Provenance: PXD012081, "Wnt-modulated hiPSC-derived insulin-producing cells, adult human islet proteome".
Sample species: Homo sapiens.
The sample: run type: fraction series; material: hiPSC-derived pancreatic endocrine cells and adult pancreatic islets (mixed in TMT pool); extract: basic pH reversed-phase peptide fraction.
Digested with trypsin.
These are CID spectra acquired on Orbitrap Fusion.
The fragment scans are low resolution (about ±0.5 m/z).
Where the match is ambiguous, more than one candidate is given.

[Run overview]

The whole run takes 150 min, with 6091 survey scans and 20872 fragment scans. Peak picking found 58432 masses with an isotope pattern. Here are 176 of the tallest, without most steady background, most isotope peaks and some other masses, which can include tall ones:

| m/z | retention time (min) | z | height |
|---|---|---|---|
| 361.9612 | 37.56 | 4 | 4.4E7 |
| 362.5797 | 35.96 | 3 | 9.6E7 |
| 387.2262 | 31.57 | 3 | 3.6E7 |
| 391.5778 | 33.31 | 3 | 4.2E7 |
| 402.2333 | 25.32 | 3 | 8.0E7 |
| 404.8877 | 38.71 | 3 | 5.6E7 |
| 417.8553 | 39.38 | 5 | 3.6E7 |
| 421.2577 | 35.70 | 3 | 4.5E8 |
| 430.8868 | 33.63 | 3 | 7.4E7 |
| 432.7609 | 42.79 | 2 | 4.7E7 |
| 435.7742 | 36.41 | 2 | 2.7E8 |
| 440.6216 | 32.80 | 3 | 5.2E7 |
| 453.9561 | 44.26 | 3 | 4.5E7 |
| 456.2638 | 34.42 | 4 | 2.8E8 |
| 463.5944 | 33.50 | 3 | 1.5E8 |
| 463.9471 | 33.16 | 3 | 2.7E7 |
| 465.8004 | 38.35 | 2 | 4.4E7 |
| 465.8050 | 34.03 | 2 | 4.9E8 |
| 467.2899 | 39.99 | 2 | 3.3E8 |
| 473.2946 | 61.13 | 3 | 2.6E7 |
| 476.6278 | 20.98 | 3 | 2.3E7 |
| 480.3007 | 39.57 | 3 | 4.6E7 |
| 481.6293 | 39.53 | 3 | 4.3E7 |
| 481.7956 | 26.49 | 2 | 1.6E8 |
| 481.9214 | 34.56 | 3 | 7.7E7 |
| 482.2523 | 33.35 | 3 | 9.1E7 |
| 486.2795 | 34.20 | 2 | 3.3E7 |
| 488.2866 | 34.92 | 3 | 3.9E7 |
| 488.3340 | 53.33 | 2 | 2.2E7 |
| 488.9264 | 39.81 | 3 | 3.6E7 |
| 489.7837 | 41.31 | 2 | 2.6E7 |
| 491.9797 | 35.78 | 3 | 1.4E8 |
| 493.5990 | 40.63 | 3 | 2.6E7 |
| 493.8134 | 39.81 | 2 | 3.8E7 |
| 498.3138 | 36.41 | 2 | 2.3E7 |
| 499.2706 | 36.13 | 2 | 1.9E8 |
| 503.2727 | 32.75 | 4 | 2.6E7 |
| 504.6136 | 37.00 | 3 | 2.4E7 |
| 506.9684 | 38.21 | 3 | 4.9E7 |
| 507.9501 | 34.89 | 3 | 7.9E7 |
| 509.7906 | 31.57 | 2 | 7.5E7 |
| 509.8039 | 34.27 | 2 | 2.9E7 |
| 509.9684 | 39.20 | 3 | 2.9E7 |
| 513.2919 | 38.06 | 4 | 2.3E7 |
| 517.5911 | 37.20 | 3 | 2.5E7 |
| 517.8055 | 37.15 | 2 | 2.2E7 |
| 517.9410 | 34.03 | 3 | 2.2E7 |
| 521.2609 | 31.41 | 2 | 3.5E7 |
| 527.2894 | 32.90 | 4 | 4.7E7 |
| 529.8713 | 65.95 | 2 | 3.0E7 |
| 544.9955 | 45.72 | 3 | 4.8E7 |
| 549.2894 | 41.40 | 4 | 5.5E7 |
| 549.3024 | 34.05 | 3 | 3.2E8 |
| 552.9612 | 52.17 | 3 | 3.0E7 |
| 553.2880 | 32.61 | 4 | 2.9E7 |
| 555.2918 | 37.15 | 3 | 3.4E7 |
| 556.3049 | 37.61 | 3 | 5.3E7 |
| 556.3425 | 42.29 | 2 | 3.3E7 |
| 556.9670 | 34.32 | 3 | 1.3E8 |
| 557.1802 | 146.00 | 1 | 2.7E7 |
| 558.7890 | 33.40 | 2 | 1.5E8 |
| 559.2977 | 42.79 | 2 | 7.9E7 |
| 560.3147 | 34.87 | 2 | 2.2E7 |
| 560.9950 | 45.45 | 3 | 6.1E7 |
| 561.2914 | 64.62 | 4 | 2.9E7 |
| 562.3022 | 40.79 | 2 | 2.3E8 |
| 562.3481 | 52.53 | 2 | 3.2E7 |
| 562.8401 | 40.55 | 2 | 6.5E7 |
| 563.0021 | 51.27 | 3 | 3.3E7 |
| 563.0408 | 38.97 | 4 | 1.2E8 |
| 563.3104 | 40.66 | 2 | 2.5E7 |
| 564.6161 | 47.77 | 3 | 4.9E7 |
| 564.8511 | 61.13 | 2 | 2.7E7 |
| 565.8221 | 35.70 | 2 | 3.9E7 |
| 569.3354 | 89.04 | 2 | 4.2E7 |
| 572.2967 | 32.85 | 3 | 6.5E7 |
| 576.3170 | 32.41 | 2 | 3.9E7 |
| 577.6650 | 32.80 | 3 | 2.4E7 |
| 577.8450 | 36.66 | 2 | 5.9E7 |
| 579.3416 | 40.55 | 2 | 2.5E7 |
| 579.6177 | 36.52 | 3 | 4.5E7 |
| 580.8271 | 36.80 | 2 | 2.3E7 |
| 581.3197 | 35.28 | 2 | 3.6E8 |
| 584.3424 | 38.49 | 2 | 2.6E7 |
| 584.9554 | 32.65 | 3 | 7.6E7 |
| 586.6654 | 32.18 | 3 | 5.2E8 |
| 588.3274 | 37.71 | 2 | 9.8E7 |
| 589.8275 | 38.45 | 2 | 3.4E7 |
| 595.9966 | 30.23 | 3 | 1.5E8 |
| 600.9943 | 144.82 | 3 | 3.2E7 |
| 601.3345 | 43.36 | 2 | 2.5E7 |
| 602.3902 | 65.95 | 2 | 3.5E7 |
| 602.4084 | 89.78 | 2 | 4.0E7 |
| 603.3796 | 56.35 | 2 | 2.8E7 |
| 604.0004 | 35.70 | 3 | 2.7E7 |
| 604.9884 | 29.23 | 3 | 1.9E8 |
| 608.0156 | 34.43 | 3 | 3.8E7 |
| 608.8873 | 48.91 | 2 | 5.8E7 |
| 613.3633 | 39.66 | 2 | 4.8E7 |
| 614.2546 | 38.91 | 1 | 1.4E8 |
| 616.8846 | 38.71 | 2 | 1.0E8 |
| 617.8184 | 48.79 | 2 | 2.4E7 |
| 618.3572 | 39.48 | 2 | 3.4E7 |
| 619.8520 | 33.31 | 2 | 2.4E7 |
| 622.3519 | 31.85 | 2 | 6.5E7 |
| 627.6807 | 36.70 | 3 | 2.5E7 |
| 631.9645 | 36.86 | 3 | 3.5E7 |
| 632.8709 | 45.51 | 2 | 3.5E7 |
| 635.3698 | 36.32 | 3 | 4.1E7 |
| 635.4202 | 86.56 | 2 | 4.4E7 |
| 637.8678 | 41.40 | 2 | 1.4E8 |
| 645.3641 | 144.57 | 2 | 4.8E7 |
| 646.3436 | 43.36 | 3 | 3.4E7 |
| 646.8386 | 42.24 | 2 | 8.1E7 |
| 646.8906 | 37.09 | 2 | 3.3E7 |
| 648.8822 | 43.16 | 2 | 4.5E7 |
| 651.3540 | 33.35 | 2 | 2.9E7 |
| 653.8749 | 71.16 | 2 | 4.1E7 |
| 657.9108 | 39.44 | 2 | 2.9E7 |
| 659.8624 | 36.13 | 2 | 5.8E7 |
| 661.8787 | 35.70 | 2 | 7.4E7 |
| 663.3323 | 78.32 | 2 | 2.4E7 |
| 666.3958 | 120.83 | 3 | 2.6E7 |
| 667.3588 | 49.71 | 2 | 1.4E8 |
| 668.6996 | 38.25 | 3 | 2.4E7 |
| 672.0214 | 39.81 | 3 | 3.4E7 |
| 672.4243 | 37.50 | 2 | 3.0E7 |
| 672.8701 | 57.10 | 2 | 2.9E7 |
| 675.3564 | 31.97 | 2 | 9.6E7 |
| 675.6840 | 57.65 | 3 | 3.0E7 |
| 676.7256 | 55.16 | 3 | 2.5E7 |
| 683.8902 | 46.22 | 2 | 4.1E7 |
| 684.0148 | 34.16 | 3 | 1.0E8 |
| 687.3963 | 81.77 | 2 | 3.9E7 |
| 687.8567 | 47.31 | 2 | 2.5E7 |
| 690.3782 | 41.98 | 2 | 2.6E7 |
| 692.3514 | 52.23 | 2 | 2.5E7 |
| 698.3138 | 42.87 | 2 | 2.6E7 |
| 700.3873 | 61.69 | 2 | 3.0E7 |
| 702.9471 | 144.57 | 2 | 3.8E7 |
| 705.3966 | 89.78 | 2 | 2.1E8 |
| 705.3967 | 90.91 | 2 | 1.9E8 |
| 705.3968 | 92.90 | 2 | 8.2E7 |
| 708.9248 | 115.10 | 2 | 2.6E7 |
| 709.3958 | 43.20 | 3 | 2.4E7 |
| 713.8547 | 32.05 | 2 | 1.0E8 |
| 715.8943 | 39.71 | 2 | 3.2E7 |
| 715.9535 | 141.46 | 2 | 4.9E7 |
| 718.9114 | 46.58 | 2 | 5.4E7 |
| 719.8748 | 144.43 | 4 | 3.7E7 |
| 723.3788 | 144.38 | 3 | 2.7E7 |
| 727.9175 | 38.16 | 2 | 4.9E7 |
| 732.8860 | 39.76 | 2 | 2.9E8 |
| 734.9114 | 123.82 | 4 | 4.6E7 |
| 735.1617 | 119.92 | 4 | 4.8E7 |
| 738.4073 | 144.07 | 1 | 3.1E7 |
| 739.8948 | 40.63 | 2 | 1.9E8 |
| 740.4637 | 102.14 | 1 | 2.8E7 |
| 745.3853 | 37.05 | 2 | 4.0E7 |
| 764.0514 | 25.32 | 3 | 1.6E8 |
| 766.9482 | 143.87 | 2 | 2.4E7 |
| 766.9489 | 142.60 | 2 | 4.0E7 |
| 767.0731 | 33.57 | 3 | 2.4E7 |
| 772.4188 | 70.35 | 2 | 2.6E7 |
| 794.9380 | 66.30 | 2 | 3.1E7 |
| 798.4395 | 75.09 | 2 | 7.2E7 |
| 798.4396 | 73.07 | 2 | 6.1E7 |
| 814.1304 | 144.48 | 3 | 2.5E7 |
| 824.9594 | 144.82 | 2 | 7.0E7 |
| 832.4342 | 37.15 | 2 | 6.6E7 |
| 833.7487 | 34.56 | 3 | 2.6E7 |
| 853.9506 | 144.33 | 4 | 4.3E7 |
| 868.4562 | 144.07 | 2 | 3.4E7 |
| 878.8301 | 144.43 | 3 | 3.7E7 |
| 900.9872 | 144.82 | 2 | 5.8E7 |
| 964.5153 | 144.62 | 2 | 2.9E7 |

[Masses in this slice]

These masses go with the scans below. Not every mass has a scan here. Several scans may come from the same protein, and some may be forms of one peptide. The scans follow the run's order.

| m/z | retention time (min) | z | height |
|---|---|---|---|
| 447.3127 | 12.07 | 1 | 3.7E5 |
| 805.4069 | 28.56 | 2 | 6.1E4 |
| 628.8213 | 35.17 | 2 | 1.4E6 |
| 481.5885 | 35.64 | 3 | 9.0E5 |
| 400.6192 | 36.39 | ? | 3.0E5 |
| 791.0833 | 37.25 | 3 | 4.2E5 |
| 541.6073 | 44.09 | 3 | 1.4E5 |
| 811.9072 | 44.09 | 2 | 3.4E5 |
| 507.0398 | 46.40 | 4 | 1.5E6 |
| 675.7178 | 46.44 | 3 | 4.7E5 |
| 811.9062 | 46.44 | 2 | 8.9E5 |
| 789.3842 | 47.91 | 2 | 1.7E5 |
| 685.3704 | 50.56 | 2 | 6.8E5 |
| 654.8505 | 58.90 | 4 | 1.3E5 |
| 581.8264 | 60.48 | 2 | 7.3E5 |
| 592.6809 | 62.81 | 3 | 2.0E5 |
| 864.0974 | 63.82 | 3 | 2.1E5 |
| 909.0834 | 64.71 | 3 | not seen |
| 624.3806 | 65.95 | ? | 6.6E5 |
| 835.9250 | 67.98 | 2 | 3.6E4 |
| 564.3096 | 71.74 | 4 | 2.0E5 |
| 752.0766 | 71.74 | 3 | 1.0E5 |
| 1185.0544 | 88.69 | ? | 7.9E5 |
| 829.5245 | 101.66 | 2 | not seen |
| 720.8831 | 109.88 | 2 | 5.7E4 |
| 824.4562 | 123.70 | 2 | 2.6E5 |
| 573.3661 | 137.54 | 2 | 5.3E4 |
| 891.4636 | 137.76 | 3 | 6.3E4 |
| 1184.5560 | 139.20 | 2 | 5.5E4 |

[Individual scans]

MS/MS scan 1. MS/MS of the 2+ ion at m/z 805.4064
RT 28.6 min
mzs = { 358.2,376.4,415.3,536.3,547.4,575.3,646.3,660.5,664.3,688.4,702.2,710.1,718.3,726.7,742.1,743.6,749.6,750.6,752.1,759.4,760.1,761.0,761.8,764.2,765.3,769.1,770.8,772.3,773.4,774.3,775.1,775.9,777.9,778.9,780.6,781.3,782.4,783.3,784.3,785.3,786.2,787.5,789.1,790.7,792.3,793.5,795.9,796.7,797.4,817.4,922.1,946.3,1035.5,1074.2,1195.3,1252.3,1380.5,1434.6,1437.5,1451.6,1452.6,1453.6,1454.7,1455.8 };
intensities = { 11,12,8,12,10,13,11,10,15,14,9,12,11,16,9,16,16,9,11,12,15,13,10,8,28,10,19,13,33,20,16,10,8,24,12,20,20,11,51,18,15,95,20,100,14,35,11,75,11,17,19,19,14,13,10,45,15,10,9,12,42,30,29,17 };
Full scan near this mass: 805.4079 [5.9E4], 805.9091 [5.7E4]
Explained peaks: prec-18^2 796.7, y8 1252.3, y4 793.5, b6 946.3, y5 922.1, b5 817.4, y3 664.3, b4 688.4, y6 1035.5, b7 1074.2, b3 575.3, y2 536.3, b1 or y1-18 358.2, y3-18 646.3, y7 1195.3, b2 415.3
Rank 1: [+229.1629]-QGC[+57.0215]IEEQC[+57.0215]K[+229.1629] - very high
Source protein: Dedicator of cytokinesis protein 11 (DOCK11, Q5JSL3)

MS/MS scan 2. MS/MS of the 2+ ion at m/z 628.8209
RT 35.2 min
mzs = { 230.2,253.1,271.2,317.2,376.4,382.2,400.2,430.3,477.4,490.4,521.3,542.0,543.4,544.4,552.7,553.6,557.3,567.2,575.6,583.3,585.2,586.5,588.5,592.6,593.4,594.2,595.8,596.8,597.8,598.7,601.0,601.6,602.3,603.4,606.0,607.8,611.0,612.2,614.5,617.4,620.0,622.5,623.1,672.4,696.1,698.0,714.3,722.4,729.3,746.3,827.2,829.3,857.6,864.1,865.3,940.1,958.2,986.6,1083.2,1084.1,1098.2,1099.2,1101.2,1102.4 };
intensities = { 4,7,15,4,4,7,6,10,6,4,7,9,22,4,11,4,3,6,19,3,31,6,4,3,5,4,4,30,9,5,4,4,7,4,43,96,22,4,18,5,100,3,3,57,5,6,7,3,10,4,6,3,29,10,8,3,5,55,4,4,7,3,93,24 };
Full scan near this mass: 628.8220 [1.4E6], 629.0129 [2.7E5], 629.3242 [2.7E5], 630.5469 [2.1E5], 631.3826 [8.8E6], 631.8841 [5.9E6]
Explained peaks: prec-18^2 620.0, b4 672.4, b7 986.6, y5 585.2, b6 857.6, b3 543.4, y2 271.2, b2 430.3, b5 729.3, y6 714.3, y3-18 382.2, y2-18 253.1, y3 400.2, y5-18 567.2, b1 317.2, b3 13C 544.4
Rank 1: [+229.1629]-SLLEGQEDH - very high
Source protein: Keratin, type I cytoskeletal 19 (KRT19, P08727) (or a close relative)

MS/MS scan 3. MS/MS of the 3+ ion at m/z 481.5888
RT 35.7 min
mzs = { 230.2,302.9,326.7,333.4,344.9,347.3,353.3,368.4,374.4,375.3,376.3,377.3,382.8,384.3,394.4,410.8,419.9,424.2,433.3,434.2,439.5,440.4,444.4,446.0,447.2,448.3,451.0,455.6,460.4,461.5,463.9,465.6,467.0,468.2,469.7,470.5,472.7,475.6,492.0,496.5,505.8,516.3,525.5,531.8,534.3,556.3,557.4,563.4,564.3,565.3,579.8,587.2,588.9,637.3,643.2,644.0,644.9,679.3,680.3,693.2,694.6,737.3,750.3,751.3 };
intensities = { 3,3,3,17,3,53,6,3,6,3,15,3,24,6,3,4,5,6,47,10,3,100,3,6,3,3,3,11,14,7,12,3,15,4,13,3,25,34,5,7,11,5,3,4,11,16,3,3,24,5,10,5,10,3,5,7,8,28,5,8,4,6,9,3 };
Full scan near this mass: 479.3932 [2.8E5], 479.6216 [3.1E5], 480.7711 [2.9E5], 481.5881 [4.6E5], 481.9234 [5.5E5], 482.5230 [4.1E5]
Explained peaks: b5^2 440.4, b3^2 347.3, y2 433.3, prec-18^3 475.6, y4 679.3, b4^2 382.8, y3 564.3, b2 556.3, y1 376.3, b7^2 534.3, b6^2 505.8, y2 13C 434.2, y5 750.3, b3 693.2, y4 13C 680.3, y3 13C 565.3, y5 13C 751.3, y1 13C 377.3, b2 13C 557.4
Rank 1: [+229.1629]-YYHADMGK[+229.1629] - very high
Source protein: VPS10 domain-containing receptor SorCS2 (SORCS2, Q96PQ0)

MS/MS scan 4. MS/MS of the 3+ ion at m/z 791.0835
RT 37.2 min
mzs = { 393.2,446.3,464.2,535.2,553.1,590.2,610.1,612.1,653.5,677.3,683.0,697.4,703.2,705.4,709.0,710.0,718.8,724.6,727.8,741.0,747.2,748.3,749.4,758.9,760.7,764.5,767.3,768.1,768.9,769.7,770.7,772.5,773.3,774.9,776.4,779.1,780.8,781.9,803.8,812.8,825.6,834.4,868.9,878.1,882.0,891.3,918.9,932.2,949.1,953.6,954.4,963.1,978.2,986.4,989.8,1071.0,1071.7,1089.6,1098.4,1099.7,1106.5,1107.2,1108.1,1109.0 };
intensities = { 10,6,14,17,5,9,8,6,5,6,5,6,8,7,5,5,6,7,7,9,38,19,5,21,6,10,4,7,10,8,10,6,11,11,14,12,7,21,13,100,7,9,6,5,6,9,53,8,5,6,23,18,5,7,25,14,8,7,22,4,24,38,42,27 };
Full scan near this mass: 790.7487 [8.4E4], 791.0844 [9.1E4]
Explained peaks: y14^2 812.8, y16^2 918.9, b5 747.2, y18^2 989.8, b18^2 1098.4, b5 13C 748.3, b15^2 963.1, b3 535.2, b2 464.2, b11-18^2 774.9, b1 393.2, b12^2 834.4, y6 590.2, y9 891.3, b7^2 610.1, y7 703.2, b8^2 653.5
Rank 1: [+229.1629]-YAAPDK[+229.1629]NSSSSTIGSPSSR selected as M+1 - very high
Source protein: Intermembrane lipid transfer protein VPS13D (VPS13D, Q5THJ4)

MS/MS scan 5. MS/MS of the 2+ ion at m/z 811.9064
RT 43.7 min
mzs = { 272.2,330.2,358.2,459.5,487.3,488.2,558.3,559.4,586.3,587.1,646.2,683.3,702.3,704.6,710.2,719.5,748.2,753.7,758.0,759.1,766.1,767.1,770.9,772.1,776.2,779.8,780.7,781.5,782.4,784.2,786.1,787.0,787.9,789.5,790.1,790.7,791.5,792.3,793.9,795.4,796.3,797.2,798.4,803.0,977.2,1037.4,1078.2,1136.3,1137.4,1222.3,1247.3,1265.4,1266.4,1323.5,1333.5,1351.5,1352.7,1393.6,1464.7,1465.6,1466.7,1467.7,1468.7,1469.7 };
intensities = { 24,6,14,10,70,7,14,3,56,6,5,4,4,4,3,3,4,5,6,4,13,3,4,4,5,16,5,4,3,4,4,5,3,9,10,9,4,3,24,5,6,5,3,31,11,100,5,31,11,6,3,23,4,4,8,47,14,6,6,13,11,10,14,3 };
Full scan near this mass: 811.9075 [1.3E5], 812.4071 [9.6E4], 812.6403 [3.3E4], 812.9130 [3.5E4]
Explained peaks: y9 1037.4, b2 487.3, b3 586.3, b10 1351.5, y10 1136.3, prec-18^2 803.0, y2 272.2, y11 1265.4, b1 358.2, a3 558.3, y10 13C 1137.4, b6 977.2, b10-18 1333.5, b3 13C 587.1, b5-18 796.3, a1 330.2, b9 1222.3, y6 646.2, y11 13C 1266.4, a10 1323.5, b4 683.3, y11-18 1247.3
Rank 1: [+229.1629]-QEVPMYTGSEPR - very high
Source protein: Constitutive coactivator of peroxisome proliferator-activated receptor gamma (FAM120B, Q96EK7)

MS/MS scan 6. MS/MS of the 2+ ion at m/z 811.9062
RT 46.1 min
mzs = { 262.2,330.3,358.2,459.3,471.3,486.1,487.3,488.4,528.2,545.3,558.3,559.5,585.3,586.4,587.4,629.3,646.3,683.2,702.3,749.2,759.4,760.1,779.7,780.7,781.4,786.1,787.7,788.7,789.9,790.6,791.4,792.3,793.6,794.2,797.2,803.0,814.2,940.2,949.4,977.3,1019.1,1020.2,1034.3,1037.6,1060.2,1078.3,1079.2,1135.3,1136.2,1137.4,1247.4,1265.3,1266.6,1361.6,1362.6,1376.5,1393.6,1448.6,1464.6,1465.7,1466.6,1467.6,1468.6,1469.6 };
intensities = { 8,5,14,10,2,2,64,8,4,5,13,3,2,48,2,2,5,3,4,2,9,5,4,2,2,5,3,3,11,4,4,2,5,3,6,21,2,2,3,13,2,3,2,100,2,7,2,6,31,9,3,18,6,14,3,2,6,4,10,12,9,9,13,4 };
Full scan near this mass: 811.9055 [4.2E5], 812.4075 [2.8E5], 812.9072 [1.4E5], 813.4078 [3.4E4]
Explained peaks: y9 1037.6, b2 487.3, b3 586.4, y10 1136.2, prec-18^2 803.0, y11 1265.3, b1 358.2, b10 1361.6, a3 558.3, b6 977.3, a2 459.3, b2 13C 488.4, y2 262.2, b5-17 797.2, y6 646.3, a1 330.3, y5 545.3, b11 1448.6, y7-18 791.4, y5-17 528.2, b10 13C 1362.6, b4 683.2, a6 949.4, y8 940.2, b3 13C 587.4, y6-17 629.3
Rank 1: [+229.1629]-QEVPMYTGPESR - very high
Source protein: Constitutive coactivator of peroxisome proliferator-activated receptor gamma (FAM120B, Q96EK7)

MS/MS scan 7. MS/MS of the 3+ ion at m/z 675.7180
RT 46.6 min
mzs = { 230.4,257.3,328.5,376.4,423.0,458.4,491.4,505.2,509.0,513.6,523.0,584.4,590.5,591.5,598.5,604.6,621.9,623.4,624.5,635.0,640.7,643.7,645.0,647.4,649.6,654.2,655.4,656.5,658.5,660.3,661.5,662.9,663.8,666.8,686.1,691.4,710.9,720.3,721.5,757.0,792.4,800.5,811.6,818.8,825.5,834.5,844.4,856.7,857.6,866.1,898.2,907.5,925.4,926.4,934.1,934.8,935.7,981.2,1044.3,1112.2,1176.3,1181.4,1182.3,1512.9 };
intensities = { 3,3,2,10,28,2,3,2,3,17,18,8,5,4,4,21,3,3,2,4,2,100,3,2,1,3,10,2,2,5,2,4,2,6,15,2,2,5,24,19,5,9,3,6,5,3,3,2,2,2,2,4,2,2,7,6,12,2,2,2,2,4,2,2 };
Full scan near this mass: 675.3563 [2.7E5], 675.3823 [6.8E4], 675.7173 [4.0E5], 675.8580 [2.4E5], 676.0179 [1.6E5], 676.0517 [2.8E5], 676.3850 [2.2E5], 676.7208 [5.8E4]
Explained peaks: b4^2 423.0, b9^2 721.5, b7^2 604.6, b10^2 757.0, b6^2 523.0, y2 513.6, b8^2 686.1, y1 376.4, y4 655.4, y5-18 800.5, y3 584.4, b11^2 825.5, b4 844.4, y2^2 257.3, y6^2 491.4, b5^2 458.4, b2 658.5, b10 1512.9, y4 13C 656.5
Rank 1: [+229.1629]-AK[+229.1629]ADAEYYAAHK[+229.1629] - very high
Source protein: Erlin-1 (ERLIN1, O75477)

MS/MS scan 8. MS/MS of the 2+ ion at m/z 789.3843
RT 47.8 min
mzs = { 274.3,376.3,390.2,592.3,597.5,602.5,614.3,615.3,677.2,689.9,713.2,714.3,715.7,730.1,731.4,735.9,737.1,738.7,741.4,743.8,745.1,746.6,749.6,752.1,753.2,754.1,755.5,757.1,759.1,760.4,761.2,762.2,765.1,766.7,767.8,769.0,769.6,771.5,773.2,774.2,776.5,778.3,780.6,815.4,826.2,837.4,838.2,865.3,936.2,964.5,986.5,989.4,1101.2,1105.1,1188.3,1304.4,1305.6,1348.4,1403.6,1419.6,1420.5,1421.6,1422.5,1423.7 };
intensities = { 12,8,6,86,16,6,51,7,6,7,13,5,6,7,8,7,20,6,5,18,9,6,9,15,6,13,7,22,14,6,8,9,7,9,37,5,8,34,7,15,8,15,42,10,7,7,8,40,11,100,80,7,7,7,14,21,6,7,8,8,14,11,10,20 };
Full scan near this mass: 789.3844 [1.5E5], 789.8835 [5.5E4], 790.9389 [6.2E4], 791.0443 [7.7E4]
Explained peaks: b6 964.5, b3 592.3, y8 986.5, y5 614.3, prec-18^2 780.6, b5 865.3, b9 1304.4, b4 752.1, y10 1188.3, y6 713.2, y2 274.3, b10 1403.6, a5 837.4, y5 13C 615.3, b1 390.2, b4 13C 753.2, y6 13C 714.3
Rank 1: [+229.1629]-C[+57.0215]SDC[+57.0215]LVPNEVR - very high
Source protein: Zinc finger FYVE domain-containing protein 9 (ZFYVE9, O95405)

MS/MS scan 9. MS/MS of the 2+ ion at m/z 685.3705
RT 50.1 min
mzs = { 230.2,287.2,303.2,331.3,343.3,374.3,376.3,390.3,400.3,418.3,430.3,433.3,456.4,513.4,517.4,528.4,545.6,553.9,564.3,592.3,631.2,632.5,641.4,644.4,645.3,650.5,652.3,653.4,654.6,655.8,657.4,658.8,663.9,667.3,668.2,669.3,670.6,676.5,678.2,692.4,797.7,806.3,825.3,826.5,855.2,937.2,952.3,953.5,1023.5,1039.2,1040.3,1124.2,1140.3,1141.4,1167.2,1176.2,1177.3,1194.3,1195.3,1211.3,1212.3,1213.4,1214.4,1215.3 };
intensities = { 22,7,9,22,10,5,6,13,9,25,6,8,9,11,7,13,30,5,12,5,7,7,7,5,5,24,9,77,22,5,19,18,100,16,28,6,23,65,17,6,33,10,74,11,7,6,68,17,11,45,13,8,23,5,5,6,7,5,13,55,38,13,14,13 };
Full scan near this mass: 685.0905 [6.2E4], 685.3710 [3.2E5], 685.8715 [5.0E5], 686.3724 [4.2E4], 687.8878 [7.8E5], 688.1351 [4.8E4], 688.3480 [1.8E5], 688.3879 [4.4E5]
Explained peaks: b5 825.3, y8 952.3, prec-18^2 676.5, y9 1039.2, y5 545.6, b2 418.3, b1 331.3, b4 678.2, b9 1195.3, y9 13C 1040.3, a2 390.3, b7 1023.5, b5 13C 826.5, b2-18 400.3, a1 303.2, y7 855.2, y6 692.4, y4-18 430.3
Rank 1: [+229.1629]-TSPYFPTTAR - very high
Source protein: Electrogenic sodium bicarbonate cotransporter 1 (SLC4A4, Q9Y6R1)

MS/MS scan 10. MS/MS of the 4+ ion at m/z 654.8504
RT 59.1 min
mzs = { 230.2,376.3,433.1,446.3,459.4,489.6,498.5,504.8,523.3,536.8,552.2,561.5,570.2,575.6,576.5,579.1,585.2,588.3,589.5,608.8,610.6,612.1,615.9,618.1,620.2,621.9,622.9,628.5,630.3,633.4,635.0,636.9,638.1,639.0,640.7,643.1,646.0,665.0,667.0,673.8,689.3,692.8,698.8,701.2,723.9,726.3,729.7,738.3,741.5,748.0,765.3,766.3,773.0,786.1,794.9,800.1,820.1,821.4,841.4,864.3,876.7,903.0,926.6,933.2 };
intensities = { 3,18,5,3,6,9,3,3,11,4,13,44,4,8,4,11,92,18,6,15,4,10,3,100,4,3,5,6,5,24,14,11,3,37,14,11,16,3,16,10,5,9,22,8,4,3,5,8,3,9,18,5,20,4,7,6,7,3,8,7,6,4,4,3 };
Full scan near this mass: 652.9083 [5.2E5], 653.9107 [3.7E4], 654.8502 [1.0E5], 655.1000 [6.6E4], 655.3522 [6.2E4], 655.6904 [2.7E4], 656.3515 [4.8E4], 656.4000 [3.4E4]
Explained peaks: b13^3 618.1, b12^3 585.2, b11^3 561.5, b15^3 698.8, b10^2 773.0, y1 376.3, y4 765.3, b8^2 667.0, y2 523.3, y9^2 643.1, y10^2 or b15-18^3 692.8, b16^3 748.0, b11^2 841.4, y5 864.3, y4 13C 766.3, b13^2 926.6, b2 446.3
Rank 1: [+229.1629]-TDEEGK[+229.1629]DVPDHAVLEM[+15.9949]K[+229.1629] - very high
Source protein: Heterogeneous nuclear ribonucleoprotein U-like protein 1 (HNRNPUL1, Q9BUJ2)

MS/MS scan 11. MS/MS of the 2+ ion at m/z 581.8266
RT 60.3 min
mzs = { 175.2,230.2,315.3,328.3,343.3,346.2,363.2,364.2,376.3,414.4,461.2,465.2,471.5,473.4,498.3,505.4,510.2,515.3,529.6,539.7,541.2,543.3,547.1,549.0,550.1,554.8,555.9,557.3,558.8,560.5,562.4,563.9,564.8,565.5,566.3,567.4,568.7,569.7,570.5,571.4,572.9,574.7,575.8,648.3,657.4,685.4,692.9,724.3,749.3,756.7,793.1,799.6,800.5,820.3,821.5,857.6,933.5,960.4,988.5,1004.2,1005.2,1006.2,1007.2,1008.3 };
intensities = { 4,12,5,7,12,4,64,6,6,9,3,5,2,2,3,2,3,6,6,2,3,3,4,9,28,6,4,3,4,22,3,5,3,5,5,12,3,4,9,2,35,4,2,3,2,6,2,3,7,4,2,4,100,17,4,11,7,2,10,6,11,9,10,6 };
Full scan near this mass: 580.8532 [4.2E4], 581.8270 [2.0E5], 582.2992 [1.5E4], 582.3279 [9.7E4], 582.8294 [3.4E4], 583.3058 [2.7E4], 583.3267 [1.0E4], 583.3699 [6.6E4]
Explained peaks: b6 800.5, y3 363.2, prec-18^2 572.9, y8 820.3, b1 343.3, b7 857.6, b8 988.5, b2 414.4, y7 749.3, b5 685.4, b3 515.3, y3 13C 364.2, a1 315.3, y1 175.2, y3-17 346.2, y6 648.3, y4-17 461.2
Rank 1: [+229.1629]-LATGLDGMR - very high
Source protein: Opioid-binding protein/cell adhesion molecule (OPCML, Q14982)

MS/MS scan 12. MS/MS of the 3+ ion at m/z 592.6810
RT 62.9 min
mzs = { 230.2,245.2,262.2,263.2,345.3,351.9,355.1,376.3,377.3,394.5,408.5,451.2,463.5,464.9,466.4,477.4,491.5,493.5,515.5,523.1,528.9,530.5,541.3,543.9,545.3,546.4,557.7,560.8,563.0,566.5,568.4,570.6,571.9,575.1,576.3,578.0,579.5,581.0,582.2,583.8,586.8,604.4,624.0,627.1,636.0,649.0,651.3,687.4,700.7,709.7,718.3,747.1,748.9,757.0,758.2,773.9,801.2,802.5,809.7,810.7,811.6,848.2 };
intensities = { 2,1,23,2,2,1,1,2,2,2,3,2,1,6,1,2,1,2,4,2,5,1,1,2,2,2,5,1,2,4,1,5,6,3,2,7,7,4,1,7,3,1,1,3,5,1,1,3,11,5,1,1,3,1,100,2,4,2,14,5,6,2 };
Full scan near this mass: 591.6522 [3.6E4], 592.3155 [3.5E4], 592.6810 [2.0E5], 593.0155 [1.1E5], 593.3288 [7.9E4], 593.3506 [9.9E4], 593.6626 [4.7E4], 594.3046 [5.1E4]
Explained peaks: b10^2 758.2, y2 262.2, b9^2 700.7, b7^2 579.5, b8^2 636.0, b1 345.3
Rank 1: [+229.1629]-DK[+229.1629]ILGATIEN[+0.9840]SR - very high
Source protein: Keratin, type I cytoskeletal 19 (KRT19, P08727) (or a close relative)

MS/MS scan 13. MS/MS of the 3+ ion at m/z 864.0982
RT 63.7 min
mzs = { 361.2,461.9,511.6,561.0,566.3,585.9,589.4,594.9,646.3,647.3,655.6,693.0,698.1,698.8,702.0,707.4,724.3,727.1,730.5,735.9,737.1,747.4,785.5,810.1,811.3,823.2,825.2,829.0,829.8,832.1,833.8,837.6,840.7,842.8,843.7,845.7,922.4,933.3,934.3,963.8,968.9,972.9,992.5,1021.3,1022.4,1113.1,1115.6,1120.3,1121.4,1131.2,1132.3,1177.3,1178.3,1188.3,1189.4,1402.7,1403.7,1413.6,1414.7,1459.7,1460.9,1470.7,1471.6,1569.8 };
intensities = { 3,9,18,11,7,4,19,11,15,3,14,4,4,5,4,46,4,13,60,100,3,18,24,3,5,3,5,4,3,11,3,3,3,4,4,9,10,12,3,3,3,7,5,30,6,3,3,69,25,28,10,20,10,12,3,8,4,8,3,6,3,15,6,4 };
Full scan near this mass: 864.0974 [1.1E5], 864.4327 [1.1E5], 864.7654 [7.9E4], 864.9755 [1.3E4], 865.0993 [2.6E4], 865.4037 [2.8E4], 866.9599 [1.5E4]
Explained peaks: y15^2 735.9, b10 1120.3, b14^2 730.5, y14^2 707.4, b9 1021.3, b10 13C 1121.4, y16^2 785.5, y5 or b11^2 589.4, y7 747.4, y6 646.3, y15 1470.7, y15-18^2 or y15-17^2 727.1, y9 933.3, y12 1188.3, y12^2 594.9, b10^2 561.0, b8 or b18^2 922.4, b8^2 461.9, b13 1402.7, y14 1413.6, y11^2 566.3, b19^2 972.9, b9 13C 1022.4, y15 13C 1471.6, b14 1459.7, b20-18^2 992.5, b13 13C 1403.7, b13^2 702.0, b13-18^2 693.0, y16 1569.8, y12-18^2 585.9, y3 361.2, y12 13C 1189.4, y9 13C 934.3, b14 13C 1460.9, y6 13C 647.3, b22^2 1115.6, y14 13C 1414.7
Rank 1: [+229.1629]-TGPP[+15.9949]GPP[+15.9949]GVVGPQGPTGETGPMGER - moderate
Source protein: Collagen alpha-1(V) chain (COL5A1, P20908), if the peptide is right

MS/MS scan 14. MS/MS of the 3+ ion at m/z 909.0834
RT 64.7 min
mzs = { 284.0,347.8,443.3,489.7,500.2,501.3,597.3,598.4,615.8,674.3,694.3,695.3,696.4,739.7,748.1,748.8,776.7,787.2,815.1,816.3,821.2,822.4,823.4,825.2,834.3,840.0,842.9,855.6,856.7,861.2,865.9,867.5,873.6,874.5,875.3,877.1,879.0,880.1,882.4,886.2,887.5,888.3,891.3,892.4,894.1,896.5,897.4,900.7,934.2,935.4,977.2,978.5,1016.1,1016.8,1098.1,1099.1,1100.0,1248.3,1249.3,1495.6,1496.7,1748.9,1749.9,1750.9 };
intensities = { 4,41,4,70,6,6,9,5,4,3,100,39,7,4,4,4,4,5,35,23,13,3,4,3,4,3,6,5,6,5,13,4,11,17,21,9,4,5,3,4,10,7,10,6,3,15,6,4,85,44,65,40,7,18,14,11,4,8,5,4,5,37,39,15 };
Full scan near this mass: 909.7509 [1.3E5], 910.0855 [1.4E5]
Explained peaks: y7 694.3, b7 934.2, y10^2 489.7, y10 977.2, y7^2 347.8, y7 13C 695.3, b15 13C 1749.9, b15 1748.9, b15^2 875.3, b18^2 1016.8, y18^2 896.5, b6 821.2, b15-18^2 865.9, y18-18^2 887.5, y6 597.3, b10 1248.3, y5 500.2, b10 13C 1249.3, b12 13C 1496.7, b12 1495.6, y8 823.4, b12^2 748.1, b13^2 776.7, y13^2 615.8, b14^2 825.2
Rank 1: [+229.1629]-AC[+57.0215]TSGDLPGC[+57.0215]SC[+57.0215]GPVPGEPPGPGNR - very high
Source protein: Protein Wnt-11 (WNT11, O96014)

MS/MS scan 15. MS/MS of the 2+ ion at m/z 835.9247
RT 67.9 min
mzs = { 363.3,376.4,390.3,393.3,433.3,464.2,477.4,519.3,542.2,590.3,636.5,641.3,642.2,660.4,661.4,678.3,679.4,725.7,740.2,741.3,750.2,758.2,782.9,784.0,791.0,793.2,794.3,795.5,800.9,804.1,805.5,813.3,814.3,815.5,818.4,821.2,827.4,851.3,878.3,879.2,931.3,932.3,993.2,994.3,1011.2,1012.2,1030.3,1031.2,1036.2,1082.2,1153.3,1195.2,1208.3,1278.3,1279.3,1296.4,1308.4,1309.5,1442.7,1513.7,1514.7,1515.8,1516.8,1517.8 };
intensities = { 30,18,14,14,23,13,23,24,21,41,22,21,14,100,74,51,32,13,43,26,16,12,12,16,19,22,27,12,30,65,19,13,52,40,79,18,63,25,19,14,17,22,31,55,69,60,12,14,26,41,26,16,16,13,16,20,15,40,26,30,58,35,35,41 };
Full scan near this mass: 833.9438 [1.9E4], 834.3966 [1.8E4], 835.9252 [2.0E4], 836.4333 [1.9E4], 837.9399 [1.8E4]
Explained peaks: y6 678.3, y3 363.3, b4 636.5, y7 793.2, b6 878.3, b10 1308.4, b1 393.3, y12 1278.3, b2 464.2
Rank 1: [+229.1629]-YATALEDTVDTSR - very high
Source protein: Protein ABHD15 (ABHD15, Q6UXT9)

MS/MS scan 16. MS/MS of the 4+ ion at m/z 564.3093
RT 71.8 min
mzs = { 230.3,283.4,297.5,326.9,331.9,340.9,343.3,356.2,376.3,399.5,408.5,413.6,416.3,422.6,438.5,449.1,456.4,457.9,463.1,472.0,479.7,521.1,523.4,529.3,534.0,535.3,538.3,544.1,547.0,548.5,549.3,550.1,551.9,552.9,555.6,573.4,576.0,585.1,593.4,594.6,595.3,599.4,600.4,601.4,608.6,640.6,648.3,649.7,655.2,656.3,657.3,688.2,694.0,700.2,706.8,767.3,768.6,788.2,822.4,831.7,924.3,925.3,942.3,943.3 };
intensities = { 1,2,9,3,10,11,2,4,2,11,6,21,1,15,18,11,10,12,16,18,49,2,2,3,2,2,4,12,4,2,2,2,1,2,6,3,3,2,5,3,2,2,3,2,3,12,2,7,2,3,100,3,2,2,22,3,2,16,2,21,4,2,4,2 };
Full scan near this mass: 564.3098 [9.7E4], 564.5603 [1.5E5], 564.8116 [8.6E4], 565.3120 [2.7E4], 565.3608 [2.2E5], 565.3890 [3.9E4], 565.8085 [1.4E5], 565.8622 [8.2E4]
Explained peaks: y11^2 657.3, y8^2 479.7, y12^2 706.8, y14^2 831.7, b6^2 472.0, y11^3 or b2-18 438.5, y13^2 788.2, b5^2 or y7^2 422.6, b9-18^2 640.6, y9^2 544.1, b4^2 340.9, b2 456.4, b3^2 297.5, b9^2 649.7, b3 593.4, y10^2 608.6, y5 573.4, y6 688.2, b8^2 585.1, b1 343.3
Rank 1: [+229.1629]-ILHSYVPEEIRDGNQVR - very high
Source protein: 5-cytosine rRNA methyltransferase NSUN4 (NSUN4, Q96CB9)

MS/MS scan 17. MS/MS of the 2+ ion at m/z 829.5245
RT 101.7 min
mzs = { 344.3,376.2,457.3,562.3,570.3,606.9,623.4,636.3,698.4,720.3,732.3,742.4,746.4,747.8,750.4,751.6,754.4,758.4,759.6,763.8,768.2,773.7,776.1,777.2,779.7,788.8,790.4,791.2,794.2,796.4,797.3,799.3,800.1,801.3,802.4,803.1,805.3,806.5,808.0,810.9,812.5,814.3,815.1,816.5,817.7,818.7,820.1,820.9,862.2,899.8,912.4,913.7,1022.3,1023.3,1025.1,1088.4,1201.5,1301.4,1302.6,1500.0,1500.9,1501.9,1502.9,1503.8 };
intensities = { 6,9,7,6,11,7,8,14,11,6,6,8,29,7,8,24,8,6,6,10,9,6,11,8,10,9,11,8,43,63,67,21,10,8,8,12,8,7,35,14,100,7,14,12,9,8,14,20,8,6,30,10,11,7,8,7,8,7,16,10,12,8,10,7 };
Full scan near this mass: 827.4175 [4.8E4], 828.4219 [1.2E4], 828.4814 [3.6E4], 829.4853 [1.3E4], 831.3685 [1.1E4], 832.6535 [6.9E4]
Explained peaks: b5 797.3, b6 912.4, y4 746.4, b3 570.3, b4 698.4, b9^2 742.4, b2 457.3, b1 344.3
Rank 1: [+229.1629]-NLLQVDLTK[+229.1629]R - very high
Source protein: Isoform 5 of cAMP-dependent protein kinase catalytic subunit beta (PRKACB, P22694-5) (or a close relative)

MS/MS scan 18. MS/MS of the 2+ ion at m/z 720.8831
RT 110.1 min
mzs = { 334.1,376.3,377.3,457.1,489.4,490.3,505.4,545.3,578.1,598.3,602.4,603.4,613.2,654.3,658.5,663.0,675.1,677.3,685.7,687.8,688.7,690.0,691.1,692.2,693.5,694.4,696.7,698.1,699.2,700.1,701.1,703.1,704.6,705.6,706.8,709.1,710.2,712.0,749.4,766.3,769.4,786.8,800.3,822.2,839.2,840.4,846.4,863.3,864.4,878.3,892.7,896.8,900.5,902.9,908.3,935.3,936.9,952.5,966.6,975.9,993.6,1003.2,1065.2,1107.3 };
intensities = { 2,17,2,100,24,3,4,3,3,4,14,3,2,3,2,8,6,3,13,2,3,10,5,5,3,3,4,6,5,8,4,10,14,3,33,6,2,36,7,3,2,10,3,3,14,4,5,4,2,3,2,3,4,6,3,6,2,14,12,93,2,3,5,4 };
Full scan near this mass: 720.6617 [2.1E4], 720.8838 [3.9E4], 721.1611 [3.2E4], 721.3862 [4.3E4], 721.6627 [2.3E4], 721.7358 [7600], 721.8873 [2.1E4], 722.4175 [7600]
Explained peaks: prec-18^2 712.0, y1 376.3, y3 602.4, y4 749.4, y2 505.4, y3 13C 603.4, b2-18 545.3, b1 377.3
Rank 1: [+229.1629]-FWEM[+15.9949]PEK[+229.1629] - high
Source protein: ESF1 homolog (ESF1, Q9H501)

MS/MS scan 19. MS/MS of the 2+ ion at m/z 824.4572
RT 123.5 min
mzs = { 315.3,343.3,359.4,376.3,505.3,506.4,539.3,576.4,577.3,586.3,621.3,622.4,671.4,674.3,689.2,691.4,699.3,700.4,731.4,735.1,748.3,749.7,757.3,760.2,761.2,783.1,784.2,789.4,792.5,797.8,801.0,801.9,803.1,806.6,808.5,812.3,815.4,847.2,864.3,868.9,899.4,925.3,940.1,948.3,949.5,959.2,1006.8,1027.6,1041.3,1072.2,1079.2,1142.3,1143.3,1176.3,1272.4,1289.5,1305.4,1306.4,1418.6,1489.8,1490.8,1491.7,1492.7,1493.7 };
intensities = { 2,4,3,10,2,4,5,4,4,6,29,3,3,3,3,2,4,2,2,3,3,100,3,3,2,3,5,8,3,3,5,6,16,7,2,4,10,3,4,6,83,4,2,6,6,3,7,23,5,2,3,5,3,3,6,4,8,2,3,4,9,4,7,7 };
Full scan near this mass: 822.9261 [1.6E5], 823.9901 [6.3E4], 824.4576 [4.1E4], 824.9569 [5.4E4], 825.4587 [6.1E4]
Explained peaks: y4 749.7, b5 899.4, b3 621.3, y6 1027.6, y1 376.3, prec-18^2 815.4, y2 539.3, b4 784.2, b1 343.3, b2 506.4, y5 864.3, b3 13C 622.4, a1 315.3
Rank 1: [+229.1629]-IYDYDPLYK[+229.1629] - very high
Source protein: DNA dC->dU-editing enzyme APOBEC-3A (APOBEC3A, P31941) (or a close relative)

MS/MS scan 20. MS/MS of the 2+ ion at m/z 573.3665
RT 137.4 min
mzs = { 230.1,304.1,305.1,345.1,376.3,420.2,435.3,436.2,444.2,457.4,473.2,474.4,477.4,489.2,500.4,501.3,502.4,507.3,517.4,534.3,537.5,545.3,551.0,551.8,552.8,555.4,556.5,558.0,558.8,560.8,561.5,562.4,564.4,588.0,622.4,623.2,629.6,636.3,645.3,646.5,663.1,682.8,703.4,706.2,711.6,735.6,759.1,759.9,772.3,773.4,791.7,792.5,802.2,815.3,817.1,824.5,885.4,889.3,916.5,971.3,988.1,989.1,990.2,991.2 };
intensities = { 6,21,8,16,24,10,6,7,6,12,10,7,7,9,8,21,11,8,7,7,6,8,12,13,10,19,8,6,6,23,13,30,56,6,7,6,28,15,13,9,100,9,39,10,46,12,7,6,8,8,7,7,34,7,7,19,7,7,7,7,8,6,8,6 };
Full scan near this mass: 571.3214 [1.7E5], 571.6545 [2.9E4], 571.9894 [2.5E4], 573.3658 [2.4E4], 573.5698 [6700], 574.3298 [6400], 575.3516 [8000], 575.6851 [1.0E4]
Explained peaks: prec-18^2 564.4, b5 711.6, y2-18 304.1, b3 501.3, b6 824.5, y5 645.3, a3 473.2, y3 435.3
Rank 1: [+229.1629]-TGLPLIFR - very high
Source protein: Intermembrane lipid transfer protein VPS13D (VPS13D, Q5THJ4)

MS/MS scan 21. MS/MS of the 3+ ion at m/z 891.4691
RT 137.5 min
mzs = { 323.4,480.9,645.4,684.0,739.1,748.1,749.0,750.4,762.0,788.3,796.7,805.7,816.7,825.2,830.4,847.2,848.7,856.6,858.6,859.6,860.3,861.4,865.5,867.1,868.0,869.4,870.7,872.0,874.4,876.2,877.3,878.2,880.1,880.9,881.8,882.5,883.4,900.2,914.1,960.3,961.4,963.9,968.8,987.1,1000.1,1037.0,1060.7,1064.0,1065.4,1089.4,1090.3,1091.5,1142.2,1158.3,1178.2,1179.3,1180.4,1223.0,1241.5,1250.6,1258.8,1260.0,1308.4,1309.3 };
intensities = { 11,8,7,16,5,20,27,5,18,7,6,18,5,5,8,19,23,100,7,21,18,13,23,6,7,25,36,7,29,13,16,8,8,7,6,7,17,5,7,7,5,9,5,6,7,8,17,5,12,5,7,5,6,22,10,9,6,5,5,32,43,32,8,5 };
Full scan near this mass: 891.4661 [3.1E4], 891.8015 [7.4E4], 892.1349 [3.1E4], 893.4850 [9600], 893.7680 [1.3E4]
Explained peaks: b13^2 856.6, b5 or y10^2 748.1, y5 or b6 847.2, y11^2 805.7, y16^2 1065.4, b9 1178.2, b9 13C 1179.3, y6^2 480.9, y6 960.3, y7 1089.4, y6 13C 961.4
Rank 1: [+229.1629]-EGQGFVSEDEYLEISDIK[+229.1629]R - high
Source protein: Opioid-binding protein/cell adhesion molecule (OPCML, Q14982)

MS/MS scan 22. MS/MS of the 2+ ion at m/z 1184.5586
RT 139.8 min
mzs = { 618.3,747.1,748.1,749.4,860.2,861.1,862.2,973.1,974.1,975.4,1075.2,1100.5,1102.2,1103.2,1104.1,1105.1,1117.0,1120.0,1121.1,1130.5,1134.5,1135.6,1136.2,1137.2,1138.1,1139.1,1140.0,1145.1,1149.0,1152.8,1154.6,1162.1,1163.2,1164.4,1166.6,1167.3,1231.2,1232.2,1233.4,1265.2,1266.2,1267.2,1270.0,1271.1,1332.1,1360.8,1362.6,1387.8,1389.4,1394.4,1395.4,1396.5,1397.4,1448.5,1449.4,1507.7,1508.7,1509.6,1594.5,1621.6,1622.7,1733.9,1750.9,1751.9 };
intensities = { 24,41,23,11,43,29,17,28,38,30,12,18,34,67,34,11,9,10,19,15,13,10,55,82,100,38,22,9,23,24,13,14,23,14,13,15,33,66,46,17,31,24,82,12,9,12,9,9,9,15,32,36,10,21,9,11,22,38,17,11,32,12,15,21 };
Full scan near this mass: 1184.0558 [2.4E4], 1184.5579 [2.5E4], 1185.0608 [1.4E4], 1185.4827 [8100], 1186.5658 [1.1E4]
Explained peaks: y9 1136.2, b5 860.2, b4 747.1, b7 1102.2, b8 1231.2, b5 13C 861.1, b6 973.1, b3 618.3, b4 13C 748.1, y10 1265.2, y11 1394.4, y12 1507.7
Rank 1: [+229.1629]-QMEELIEEPGLTC[+57.0215]C[+57.0215]IC[+57.0215]R selected as M+1 - low
Source protein: E3 ubiquitin-protein ligase UBR4 (UBR4, Q5T4S7), if the peptide is right

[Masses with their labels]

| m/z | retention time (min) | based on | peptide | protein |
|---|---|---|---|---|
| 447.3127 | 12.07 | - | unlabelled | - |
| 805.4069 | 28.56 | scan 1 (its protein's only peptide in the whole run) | [+229.1629]-QGC[+57.0215]IEEQC[+57.0215]K[+229.1629] | DOCK11 (rests on one peptide) |
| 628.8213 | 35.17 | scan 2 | [+229.1629]-SLLEGQEDH | KRT19 (or a close relative) |
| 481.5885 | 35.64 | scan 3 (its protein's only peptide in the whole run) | [+229.1629]-YYHADMGK[+229.1629] | SORCS2 (rests on one peptide) |
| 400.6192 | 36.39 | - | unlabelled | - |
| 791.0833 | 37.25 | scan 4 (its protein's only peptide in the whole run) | [+229.1629]-YAAPDK[+229.1629]NSSSSTIGSPSSR selected as M+1 | VPS13D (rests on one peptide) |
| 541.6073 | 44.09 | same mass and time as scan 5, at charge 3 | [+229.1629]-QEVPMYTGSEPR | FAM120B |
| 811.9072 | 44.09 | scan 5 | [+229.1629]-QEVPMYTGSEPR | FAM120B |
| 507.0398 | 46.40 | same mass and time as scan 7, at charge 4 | [+229.1629]-AK[+229.1629]ADAEYYAAHK[+229.1629] | ERLIN1 |
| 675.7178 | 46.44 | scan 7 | [+229.1629]-AK[+229.1629]ADAEYYAAHK[+229.1629] | ERLIN1 |
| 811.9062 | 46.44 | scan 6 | [+229.1629]-QEVPMYTGPESR | FAM120B |
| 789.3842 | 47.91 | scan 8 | [+229.1629]-C[+57.0215]SDC[+57.0215]LVPNEVR | ZFYVE9 |
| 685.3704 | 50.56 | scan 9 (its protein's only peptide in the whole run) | [+229.1629]-TSPYFPTTAR | SLC4A4 (rests on one peptide) |
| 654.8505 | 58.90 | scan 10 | [+229.1629]-TDEEGK[+229.1629]DVPDHAVLEM[+15.9949]K[+229.1629] | HNRNPUL1 |
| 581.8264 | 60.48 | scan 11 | [+229.1629]-LATGLDGMR | OPCML |
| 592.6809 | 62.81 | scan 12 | [+229.1629]-DK[+229.1629]ILGATIEN[+0.9840]SR | KRT19 (or a close relative) |
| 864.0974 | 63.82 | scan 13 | [+229.1629]-TGPP[+15.9949]GPP[+15.9949]GVVGPQGPTGETGPMGER (uncertain) | COL5A1, if the peptide is right |
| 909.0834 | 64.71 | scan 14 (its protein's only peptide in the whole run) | [+229.1629]-AC[+57.0215]TSGDLPGC[+57.0215]SC[+57.0215]GPVPGEPPGPGNR | WNT11 (rests on one peptide) |
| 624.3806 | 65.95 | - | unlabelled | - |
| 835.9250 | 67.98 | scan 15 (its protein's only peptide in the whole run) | [+229.1629]-YATALEDTVDTSR | ABHD15 (rests on one peptide) |
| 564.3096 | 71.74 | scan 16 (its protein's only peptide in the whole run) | [+229.1629]-ILHSYVPEEIRDGNQVR | NSUN4 (rests on one peptide) |
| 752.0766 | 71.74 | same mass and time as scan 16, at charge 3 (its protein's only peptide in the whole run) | [+229.1629]-ILHSYVPEEIRDGNQVR | NSUN4 (rests on one peptide) |
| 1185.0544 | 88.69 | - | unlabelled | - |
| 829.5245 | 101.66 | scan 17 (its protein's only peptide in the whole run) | [+229.1629]-NLLQVDLTK[+229.1629]R | PRKACB (or a close relative) (rests on one peptide) |
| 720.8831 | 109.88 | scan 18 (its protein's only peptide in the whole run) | [+229.1629]-FWEM[+15.9949]PEK[+229.1629] | ESF1 (rests on one peptide) |
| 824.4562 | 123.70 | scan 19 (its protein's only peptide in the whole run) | [+229.1629]-IYDYDPLYK[+229.1629] | APOBEC3A (or a close relative) (rests on one peptide) |
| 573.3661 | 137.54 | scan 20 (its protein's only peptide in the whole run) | [+229.1629]-TGLPLIFR | VPS13D (rests on one peptide) |
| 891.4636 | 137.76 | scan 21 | [+229.1629]-EGQGFVSEDEYLEISDIK[+229.1629]R | OPCML |
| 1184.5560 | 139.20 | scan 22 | [+229.1629]-QMEELIEEPGLTC[+57.0215]C[+57.0215]IC[+57.0215]R selected as M+1 (uncertain) | UBR4, if the peptide is right |

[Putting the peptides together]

- Scans 2 and 12: 2 peptides of Keratin, type I cytoskeletal 19 (KRT19, P08727). These scans cover residues 139-150 and 382-390 of its 400 residues.
- Scans 4 and 20: 2 peptides of Intermembrane lipid transfer protein VPS13D (VPS13D, Q5THJ4). These scans cover residues 2996-3014 and 3290-3297 of its 4388 residues.
- Scans 5 and 6: 2 peptides of Constitutive coactivator of peroxisome proliferator-activated receptor gamma (FAM120B, Q96EK7). These scans cover residues 447-470 of its 910 residues.
- Scans 11 and 21: 2 peptides of Opioid-binding protein/cell adhesion molecule (OPCML, Q14982). These scans cover residues 176-194 and 263-271 of its 345 residues.